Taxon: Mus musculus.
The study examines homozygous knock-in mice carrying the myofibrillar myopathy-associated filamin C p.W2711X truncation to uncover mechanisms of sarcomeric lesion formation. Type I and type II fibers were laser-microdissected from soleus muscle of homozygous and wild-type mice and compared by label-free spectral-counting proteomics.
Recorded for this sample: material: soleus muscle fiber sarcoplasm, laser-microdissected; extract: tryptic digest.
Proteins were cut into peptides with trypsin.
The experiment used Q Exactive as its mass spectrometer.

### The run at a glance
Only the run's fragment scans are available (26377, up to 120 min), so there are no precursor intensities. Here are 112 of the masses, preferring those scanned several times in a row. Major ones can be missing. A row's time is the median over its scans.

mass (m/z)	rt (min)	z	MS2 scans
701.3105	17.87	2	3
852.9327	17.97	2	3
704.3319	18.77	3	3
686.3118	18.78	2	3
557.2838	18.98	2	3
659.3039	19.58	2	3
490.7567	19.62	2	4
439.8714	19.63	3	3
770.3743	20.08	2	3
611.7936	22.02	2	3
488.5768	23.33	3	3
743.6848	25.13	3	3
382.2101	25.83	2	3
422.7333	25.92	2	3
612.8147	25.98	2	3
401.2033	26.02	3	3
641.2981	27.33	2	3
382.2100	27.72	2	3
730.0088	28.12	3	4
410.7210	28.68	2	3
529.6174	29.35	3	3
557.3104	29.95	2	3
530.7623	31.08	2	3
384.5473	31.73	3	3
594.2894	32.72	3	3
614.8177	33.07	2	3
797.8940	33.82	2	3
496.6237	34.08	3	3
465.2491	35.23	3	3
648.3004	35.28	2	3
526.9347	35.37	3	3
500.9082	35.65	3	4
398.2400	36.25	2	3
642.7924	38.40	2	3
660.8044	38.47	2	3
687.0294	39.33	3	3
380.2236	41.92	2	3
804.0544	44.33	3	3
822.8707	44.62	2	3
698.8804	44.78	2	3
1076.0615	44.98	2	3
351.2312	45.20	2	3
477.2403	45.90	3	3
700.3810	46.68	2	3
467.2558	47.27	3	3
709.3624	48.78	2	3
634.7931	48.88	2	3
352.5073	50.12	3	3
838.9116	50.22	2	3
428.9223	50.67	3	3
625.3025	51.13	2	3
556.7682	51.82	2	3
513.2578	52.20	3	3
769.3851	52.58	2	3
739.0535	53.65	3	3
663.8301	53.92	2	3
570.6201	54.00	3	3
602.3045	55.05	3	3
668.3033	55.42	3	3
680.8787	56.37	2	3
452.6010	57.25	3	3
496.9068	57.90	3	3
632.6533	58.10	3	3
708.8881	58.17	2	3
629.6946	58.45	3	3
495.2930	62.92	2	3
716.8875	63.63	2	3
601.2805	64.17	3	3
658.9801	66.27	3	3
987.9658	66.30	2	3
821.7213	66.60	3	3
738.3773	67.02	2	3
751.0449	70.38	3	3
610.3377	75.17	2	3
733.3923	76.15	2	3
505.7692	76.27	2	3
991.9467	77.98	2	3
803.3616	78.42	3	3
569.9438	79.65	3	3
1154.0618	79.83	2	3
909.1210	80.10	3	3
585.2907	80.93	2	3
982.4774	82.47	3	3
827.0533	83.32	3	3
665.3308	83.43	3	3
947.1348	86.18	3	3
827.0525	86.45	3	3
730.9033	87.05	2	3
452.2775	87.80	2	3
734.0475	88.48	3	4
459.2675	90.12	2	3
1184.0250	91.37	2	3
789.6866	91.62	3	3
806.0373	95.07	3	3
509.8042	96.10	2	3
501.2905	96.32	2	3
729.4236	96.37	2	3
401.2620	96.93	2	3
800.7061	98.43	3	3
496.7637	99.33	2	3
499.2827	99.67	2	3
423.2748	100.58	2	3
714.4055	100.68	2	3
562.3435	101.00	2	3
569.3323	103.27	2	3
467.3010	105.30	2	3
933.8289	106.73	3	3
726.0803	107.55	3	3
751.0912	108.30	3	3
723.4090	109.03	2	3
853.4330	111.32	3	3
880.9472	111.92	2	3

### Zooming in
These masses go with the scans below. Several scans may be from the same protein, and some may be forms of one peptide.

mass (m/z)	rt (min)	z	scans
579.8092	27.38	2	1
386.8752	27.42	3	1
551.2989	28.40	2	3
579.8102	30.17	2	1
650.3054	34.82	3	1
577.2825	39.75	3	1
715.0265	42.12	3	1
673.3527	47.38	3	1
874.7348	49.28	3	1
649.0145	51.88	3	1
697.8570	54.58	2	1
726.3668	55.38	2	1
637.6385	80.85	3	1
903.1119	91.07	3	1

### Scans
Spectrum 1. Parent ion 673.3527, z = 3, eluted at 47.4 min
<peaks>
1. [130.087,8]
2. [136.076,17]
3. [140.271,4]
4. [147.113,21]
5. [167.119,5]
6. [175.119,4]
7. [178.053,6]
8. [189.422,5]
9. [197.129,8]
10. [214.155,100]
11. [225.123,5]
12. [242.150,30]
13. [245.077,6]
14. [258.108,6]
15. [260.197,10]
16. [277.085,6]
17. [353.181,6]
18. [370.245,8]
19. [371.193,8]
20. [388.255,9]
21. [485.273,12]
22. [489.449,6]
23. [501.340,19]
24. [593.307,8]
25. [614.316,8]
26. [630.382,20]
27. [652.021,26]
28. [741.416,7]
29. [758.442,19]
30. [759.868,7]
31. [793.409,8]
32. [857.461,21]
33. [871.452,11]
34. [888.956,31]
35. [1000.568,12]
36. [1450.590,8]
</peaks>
Assignments:
a2 214.155
y14(2+) 888.956
b2 242.150
precursor-CH4SO(3+) 652.021
y1 147.113
y5 630.382
y6 758.442
y4 501.340
b4 485.273
y8 1000.568
b7 871.452
y2 260.197
y3 388.255
b5 614.316
y1-NH3 130.087
b3 370.245
int ELQ 371.193
y6-NH3 741.416
int M[Oxidation]E 277.085
int DE 245.077
int QE 258.108
int ELQ-H2O 353.181
Best hit: [Carbamidomethyl]-ALKDEEKM[Oxidation]ELQEIQLK - favoured

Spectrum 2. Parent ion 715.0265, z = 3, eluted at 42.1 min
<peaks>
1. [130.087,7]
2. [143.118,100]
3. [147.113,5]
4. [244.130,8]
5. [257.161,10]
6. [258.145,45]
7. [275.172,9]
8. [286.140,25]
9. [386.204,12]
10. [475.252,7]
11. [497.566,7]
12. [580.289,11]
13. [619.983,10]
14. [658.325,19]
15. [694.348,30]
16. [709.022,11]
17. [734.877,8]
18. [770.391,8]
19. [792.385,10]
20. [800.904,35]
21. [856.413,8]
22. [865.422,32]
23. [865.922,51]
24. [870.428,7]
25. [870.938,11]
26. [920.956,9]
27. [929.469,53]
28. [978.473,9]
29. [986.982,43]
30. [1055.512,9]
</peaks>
Assignments:
a1 143.118
y16(2+) 929.469
y15(2+) iso1 865.922
a2 258.145
y17(2+) 986.982
y14(2+) 800.904
y15(2+) 865.422
y12(2+) 694.348
b2 286.140
y17(3+) 658.325
y3-H2O 386.204
precursor-H2O(3+) 709.022
y10(2+) 580.289
y14-NH3(2+) 792.385
y16(3+) 619.983
y2-H2O 257.161
y17-NH3(2+) 978.473
y2 275.172
y16-NH3(2+) 920.956
y15-H2O(2+) 856.413
b12(2+) 734.877
int DK 244.130
b13(2+) 770.391
y4 475.252
b15(2+) 870.428
y1-NH3 130.087
y1 147.113
Best hit: [Carbamidomethyl]-LDKENVLDRAEQAEAEQK - probable

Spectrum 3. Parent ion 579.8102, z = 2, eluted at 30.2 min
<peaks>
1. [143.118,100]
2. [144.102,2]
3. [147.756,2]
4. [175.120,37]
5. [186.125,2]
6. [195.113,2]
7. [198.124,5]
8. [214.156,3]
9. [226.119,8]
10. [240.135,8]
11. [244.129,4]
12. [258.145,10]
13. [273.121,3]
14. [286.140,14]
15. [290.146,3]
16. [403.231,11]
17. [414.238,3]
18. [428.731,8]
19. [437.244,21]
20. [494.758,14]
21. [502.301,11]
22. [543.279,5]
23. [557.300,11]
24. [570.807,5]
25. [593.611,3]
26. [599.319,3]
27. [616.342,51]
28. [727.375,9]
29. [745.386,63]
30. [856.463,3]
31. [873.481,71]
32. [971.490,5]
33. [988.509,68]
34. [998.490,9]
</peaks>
Relative to scan 2, the neutral mass is about 984.45 Da lighter. Shared peaks include scan 2's b2. Moved by the same mass, divided by the ion's charge: that scan's y16(2+) to 437.244 (y7(2+) here), y17(2+) to 494.758 (y8(2+) here).
Assignments:
a1 143.118
y7 873.481
y8 988.509
y6 745.386
y5 616.342
y1 175.120
y7(2+) 437.244
b2 286.140
y8(2+) 494.758
y4 502.301
y3 403.231
a2 258.145
y6-H2O 727.375
y7-NH3(2+) 428.731
b4 543.279
y8-NH3 971.490
precursor-H2O(2+) 570.807
int DK 244.129
y2 290.146
y2-NH3 273.121
y5-NH3 599.319
b3 414.238
Best hit: [Carbamidomethyl]-LDKENVLDR - probable

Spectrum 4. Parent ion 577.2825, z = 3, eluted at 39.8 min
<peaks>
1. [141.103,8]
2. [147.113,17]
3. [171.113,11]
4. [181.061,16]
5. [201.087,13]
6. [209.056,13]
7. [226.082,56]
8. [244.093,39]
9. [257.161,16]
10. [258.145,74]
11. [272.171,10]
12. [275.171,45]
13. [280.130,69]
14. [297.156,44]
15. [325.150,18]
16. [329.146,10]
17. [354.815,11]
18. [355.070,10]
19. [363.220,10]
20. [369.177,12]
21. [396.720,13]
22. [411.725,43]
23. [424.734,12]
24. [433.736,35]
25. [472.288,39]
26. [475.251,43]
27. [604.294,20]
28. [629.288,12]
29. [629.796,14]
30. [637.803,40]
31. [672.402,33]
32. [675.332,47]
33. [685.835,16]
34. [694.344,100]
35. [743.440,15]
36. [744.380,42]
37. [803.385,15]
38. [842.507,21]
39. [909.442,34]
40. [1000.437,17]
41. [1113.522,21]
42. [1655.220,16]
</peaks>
Compared with scan 2, this peptide measures about 413.23 Da lighter. Recurring here: that scan's y1, y2, y4 and y12(2+).
Assignments:
y12(2+) 694.344
y2-NH3 258.145
b2-H2O 226.082
y6 675.332
y2 275.171
y4 475.251
y11(2+) 637.803
b2 244.093
b8-H2O 909.442
y5 604.294
b3-H2O 325.150
y1 147.113
y2-H2O 257.161
y12-NH3(2+) 685.835
y7 803.385
int AE 201.087
y11-NH3(2+) 629.288
int AEQ 329.146
Best hit: ENVLDRAEQAEAEQK - secure

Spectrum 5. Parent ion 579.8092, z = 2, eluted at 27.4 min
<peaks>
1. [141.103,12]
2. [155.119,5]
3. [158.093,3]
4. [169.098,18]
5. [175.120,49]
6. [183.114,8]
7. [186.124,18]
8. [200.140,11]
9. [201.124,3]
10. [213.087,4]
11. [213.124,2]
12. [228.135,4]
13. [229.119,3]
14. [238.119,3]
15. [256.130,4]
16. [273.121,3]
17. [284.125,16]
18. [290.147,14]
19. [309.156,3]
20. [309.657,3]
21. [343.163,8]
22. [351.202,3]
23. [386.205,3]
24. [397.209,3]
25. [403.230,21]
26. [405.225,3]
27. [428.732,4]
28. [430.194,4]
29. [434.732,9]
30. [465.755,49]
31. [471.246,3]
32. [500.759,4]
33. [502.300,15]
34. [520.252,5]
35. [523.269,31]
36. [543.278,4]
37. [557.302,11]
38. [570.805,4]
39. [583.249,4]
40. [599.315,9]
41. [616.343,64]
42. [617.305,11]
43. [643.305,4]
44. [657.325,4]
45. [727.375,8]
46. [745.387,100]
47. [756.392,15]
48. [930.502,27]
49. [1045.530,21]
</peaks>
Same precursor as scan 3, but 3 min earlier. A modification may sit on another residue here, which would move the fragments between the two sites. Recurring here: that scan's b4, y1, y2, y3, y4, y5 and y6.
Assignments:
y6 745.387
y5 616.343
y7(2+) 465.755
y1 175.120
y8(2+) 523.269
y7 930.502
y3 403.230
y8 1045.530
b6 756.392
y4 502.300
y2 290.147
y5-NH3 599.315
y6-H2O 727.375
int ENV 343.163
b4 543.278
precursor-H2O(2+) 570.805
int DK[Carbamidomethyl]E 430.194
b5 657.325
y3-NH3 386.205
y1-NH3 158.093
b2 229.119
a2 201.124
y2-NH3 273.121
b3-NH3 397.209
Best hit: LDK[Carbamidomethyl]ENVLDR - favoured

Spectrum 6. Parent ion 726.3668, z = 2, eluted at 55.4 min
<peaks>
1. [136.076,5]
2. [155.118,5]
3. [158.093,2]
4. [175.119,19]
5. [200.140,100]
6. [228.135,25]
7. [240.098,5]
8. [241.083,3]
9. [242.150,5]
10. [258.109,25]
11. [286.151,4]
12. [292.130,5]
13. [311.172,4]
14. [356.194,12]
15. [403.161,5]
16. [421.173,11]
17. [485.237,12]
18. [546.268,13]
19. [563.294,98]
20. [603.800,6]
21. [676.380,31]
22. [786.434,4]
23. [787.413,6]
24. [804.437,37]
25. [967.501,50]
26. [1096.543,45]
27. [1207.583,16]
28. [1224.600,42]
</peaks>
Assignments:
a2 200.140
y4 563.294
y7 967.501
y8 1096.543
y9 1224.600
y6 804.437
y5 676.380
int QE 258.109
b2 228.135
y1 175.119
y9-NH3 1207.583
y4-NH3 546.268
b3 356.194
b4 485.237
int QEY 421.173
y9-H2O(2+) 603.800
y6-NH3 787.413
int LQ 242.150
int YQ 292.130
int QE-H2O 240.098
Y immonium 136.076
int QEY-H2O 403.161
y2-NH3 286.151
y1-NH3 158.093
Best hit: [Carbamidomethyl]-GLQEYQLPYQR - favoured

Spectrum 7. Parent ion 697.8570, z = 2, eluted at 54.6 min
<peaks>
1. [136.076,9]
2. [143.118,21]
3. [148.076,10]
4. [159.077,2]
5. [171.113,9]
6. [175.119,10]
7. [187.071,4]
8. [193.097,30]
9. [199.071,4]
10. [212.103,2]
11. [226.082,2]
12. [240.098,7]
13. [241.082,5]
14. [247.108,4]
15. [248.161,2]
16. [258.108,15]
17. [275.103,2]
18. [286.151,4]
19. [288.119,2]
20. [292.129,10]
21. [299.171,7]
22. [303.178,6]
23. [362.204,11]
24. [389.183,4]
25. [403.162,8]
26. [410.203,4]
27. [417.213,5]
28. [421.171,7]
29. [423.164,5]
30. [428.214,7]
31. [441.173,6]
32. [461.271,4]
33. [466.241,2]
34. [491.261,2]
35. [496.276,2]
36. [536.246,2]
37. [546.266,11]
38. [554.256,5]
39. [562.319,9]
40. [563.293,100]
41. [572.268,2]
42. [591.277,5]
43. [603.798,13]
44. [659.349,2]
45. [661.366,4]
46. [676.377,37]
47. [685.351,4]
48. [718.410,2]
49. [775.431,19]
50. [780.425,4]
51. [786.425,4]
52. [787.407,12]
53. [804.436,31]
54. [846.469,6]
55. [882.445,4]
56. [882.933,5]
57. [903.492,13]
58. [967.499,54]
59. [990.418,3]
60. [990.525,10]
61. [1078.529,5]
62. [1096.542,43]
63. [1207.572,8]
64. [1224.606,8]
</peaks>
Assignments:
y4 563.293
y7 967.499
y8 1096.542
y5 676.377
y6 804.436
a2 143.118
int QE 258.108
y9-H2O(2+) 603.798
y6-NH3 787.407
y4-NH3 546.266
int YQ 292.129
y1 175.119
Y immonium 136.076
b2 171.113
y9 1224.606
y9-NH3 1207.572
int QEY-H2O 403.162
int QE-H2O 240.098
b3 299.171
int QEY 421.171
b4 428.214
y2 303.178
y8-H2O 1078.529
b5 591.277
int PYQ 389.183
y2-NH3 286.151
b4-H2O 410.203
y3 466.241
y5-NH3 659.349
Best hit: GLQEYQLPYQR - secure

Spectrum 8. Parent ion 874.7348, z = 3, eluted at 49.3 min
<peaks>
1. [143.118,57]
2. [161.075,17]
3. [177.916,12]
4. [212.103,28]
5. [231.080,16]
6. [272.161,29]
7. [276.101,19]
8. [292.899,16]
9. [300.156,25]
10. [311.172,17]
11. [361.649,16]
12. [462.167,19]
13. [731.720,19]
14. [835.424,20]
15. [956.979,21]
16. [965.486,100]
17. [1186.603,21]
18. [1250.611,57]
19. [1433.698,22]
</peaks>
Assignments: none made
Best hit: unidentified

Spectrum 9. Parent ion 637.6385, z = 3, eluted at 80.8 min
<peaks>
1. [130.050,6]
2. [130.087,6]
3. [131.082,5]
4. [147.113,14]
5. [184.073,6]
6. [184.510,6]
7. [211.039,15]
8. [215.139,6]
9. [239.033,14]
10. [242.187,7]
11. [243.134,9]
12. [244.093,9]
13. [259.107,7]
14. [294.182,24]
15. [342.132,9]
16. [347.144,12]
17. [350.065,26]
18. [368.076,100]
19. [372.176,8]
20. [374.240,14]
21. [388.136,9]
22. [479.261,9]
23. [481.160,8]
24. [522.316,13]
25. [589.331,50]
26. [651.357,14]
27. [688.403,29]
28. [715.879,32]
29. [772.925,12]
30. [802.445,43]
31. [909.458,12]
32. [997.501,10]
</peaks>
Assignments:
b3 368.076
y5 589.331
y7 802.445
y12(2+) 715.879
y6 688.403
b3-H2O 350.065
a2 211.039
y1 147.113
y11(2+) 651.357
y3 374.240
b2 239.033
y9(2+) 522.316
int EEE 388.136
int EL 243.134
int ELE 372.176
b4 481.160
y2-H2O 242.187
int EL-CO 215.139
y1-NH3 130.087
Best hit: C[Trioxidation]SELEEELKNVTNNLK - probable

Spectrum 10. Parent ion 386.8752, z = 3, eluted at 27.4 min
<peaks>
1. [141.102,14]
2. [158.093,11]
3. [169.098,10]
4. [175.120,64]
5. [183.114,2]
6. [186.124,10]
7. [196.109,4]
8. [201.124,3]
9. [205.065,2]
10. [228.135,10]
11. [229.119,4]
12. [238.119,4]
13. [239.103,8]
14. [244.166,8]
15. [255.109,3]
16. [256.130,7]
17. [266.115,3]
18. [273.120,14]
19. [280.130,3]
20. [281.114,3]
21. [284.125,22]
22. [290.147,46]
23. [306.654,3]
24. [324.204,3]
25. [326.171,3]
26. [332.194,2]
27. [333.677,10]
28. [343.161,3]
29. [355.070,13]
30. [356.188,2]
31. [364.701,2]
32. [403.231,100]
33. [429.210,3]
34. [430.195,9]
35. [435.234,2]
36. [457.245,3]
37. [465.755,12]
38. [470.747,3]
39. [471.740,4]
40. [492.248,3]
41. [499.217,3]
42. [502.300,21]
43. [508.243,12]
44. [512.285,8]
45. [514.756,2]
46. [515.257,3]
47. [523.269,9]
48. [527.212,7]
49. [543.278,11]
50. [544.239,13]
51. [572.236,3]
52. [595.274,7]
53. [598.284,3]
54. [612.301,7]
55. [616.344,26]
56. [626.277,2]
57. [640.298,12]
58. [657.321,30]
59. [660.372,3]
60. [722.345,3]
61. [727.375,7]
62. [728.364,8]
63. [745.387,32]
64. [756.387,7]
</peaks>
The same neutral mass as scan 3, in a different charge state, but 3 min earlier. A modification may sit on another residue here, which would move the fragments between the two sites. The peaks in common include that scan's b4, y1, y2, y3, y4, y5 and y6.
Assignments:
y3 403.231
y1 175.120
y2 290.147
y6 745.387
b5 657.321
y5 616.344
y4 502.300
y2-NH3 273.120
int DK[Carbamidomethyl]EN 544.239
b5-NH3 640.298
y7(2+) 465.755
b4 543.278
y1-NH3 158.093
int DK[Carbamidomethyl]E 430.195
y8(2+) 523.269
y6-NH3 728.364
b6 756.387
y6-H2O 727.375
b2 229.119
int ENV 343.161
a2 201.124
int K[Carbamidomethyl]EN 429.210
y7-NH3(2+) 457.245
y8-NH3(2+) 514.756
Best hit: LDK[Carbamidomethyl]ENVLDR - favoured

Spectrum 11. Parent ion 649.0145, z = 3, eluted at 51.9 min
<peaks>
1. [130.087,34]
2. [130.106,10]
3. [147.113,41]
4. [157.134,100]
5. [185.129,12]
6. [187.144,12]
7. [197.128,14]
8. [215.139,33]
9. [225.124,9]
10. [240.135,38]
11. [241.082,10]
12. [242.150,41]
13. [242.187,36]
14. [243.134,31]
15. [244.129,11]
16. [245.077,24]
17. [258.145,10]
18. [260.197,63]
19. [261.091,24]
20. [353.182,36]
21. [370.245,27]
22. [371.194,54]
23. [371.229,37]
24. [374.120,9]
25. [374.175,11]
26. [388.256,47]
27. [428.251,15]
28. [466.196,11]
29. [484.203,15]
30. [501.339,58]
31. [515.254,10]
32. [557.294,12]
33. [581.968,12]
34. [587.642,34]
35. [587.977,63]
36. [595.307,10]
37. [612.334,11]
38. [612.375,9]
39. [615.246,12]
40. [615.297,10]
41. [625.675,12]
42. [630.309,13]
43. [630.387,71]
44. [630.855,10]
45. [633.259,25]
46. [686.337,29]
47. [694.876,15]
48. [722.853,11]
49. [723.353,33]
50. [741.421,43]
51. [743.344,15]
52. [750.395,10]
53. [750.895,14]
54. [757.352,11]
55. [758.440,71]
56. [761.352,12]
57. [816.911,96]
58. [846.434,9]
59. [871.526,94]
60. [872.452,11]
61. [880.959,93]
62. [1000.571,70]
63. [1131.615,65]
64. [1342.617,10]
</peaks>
Assignments:
a2 157.134
y13(2+) 816.911
y7 871.526
y14(2+) 880.959
y5 630.387
y6 758.440
y8 1000.571
y9 1131.615
y2 260.197
y14(3+) iso1 587.977
y4 501.339
int ELQ 371.194
y3 388.256
y6-NH3 741.421
y1 147.113
int LQ 242.150
int EK-H2O 240.135
y3-NH3 371.229
y2-H2O 242.187
int ELQ-H2O 353.182
y1-NH3 130.087
y14(3+) 587.642
int EL-CO 215.139
int EL 243.134
b6 686.337
y3-H2O 370.245
int DE 245.077
int ME 261.091
y11(2+) 694.876
b4 428.251
y12-H2O(2+) iso1 750.895
b5 557.294
b2 185.129
int KD 244.129
b12(2+) 722.853
int MEL 374.175
y14-NH3(2+) 872.452
y12-H2O(2+) 750.395
int EK 258.145
int EL-H2O 225.124
int DEE 374.120
y5-H2O 612.375
Best hit: ALKDEEKMELQEIQLK - secure

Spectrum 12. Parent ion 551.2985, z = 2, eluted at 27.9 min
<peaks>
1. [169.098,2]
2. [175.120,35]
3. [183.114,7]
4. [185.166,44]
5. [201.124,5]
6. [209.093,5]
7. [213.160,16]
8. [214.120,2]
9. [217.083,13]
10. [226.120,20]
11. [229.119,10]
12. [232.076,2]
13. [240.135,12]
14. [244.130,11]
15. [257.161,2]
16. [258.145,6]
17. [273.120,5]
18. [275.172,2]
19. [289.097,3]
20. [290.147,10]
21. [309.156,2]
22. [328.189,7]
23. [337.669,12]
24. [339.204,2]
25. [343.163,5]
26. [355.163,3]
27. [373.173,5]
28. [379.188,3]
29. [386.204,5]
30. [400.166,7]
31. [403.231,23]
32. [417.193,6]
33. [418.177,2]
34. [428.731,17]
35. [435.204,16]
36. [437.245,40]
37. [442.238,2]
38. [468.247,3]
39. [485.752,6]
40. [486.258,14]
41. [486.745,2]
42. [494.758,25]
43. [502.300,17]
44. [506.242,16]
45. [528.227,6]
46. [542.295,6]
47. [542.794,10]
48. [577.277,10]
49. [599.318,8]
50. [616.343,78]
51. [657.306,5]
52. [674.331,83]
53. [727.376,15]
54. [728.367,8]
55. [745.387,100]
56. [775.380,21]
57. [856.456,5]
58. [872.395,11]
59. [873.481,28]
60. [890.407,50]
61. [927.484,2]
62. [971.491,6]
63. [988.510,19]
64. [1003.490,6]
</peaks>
Relative to scan 3, the neutral mass is about 57.02 Da lighter. Recurring here: that scan's y3, y4, y5, y6, y7, y7(2+), y8 and y8(2+). Moved by the same mass: that scan's b2 to 229.119, b4 to 486.258.
Assignments:
y6 745.387
y5 616.343
y7(2+) 437.245
y1 175.120
y7 873.481
y8(2+) 494.758
y3 403.231
y8 988.510
y7-NH3(2+) 428.731
y4 502.300
y6-H2O 727.376
b4 486.258
int KE-H2O 240.135
int DK 244.130
b2 229.119
y2 290.147
y5-NH3 599.318
y6-NH3 728.367
int KE 258.145
y8-NH3 971.491
precursor-H2O(2+) 542.295
y8-H2O(2+) 485.752
y2-NH3 273.120
a2 201.124
y7-NH3 856.456
int DKE 373.173
y3-NH3 386.204
int ENV 343.163
b4-H2O 468.247
int DKE-H2O 355.163
b3-H2O 339.204
b8 927.484
int NV 214.120
Best hit: LDKENVLDR - secure
Likely interfering peptide: VLDTPAAC[Carbamidomethyl]QK/2 at m/z 551.78, with b2 213.160, y2 275.172, b3 328.189, y3 435.204, y4 506.242, y5 577.277, y6 674.331, y7 775.380, y8 890.407, y9 1003.490

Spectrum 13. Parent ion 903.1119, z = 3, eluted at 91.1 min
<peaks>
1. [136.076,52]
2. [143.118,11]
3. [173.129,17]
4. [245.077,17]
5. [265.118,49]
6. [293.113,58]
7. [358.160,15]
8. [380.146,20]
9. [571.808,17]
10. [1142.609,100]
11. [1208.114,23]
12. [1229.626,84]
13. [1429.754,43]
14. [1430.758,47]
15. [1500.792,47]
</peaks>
Assignments:
y9 1142.609
b2 293.113
Y immonium 136.076
a2 265.118
y13 1500.792
y12 iso1 1430.758
y12 1429.754
y21(2+) 1208.114
b3 380.146
int DE 245.077
y9(2+) 571.808
int IDE 358.160
Best hit: YESIDEDELLASLSPEELKELER - probable

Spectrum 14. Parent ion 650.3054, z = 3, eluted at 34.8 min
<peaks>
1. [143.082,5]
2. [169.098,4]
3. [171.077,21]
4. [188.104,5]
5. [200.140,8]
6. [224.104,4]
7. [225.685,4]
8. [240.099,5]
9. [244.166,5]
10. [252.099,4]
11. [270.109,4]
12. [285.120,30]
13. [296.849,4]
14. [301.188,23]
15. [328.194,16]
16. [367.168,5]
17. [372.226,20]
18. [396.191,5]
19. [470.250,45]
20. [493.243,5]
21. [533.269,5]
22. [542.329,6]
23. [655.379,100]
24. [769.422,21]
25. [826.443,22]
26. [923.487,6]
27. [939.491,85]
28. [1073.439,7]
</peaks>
Assignments:
y7 655.379
y10 939.491
y10(2+) 470.250
int P[Oxidation]GN 285.120
y3 301.188
y9 826.443
y8 769.422
int P[Oxidation]G 171.077
y4 372.226
y7(2+) 328.194
y6 542.329
int PP[Oxidation]GPAG 493.243
y12-H2O(2+) 533.269
int P[Oxidation]GPAG 396.191
y2 244.166
int P[Oxidation]G-CO 143.082
int PA 169.098
b3-H2O 252.099
b3 270.109
Best hit: DGPP[Oxidation]GPAGNSGSP[Oxidation]GNP[Oxidation]GIAGPK - outside chance

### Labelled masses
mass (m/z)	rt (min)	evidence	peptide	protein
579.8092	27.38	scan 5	LDK[Carbamidomethyl]ENVLDR (uncertain)	Tpm3, if the peptide is right
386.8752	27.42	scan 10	LDK[Carbamidomethyl]ENVLDR (uncertain)	Tpm3, if the peptide is right
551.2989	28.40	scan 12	LDKENVLDR	Tpm3
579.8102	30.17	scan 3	[Carbamidomethyl]-LDKENVLDR	Tpm3
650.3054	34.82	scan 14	DGPP[Oxidation]GPAGNSGSP[Oxidation]GNP[Oxidation]GIAGPK (only a guess)	Col3a1, if the peptide is right
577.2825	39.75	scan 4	ENVLDRAEQAEAEQK	Tpm3
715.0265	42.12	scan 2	[Carbamidomethyl]-LDKENVLDRAEQAEAEQK	Tpm3
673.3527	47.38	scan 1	[Carbamidomethyl]-ALKDEEKM[Oxidation]ELQEIQLK (uncertain)	Tpm3, if the peptide is right
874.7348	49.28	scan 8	unassigned	-
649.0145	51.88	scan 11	ALKDEEKMELQEIQLK	Tpm3
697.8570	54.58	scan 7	GLQEYQLPYQR	Tcap
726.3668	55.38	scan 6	[Carbamidomethyl]-GLQEYQLPYQR (uncertain)	Tcap, if the peptide is right
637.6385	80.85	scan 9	C[Trioxidation]SELEEELKNVTNNLK	Tpm3
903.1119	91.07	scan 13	YESIDEDELLASLSPEELKELER	Lmod2

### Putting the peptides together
- Scans 2, 3, 4, 9, 11 and 12: 5 peptides of Tropomyosin alpha-3 chain (Tpm3, P21107). These scans cover residues 14-31, 135-150 and 191-206 of its 285 residues. Scans 1, 5 and 10 may belong here too.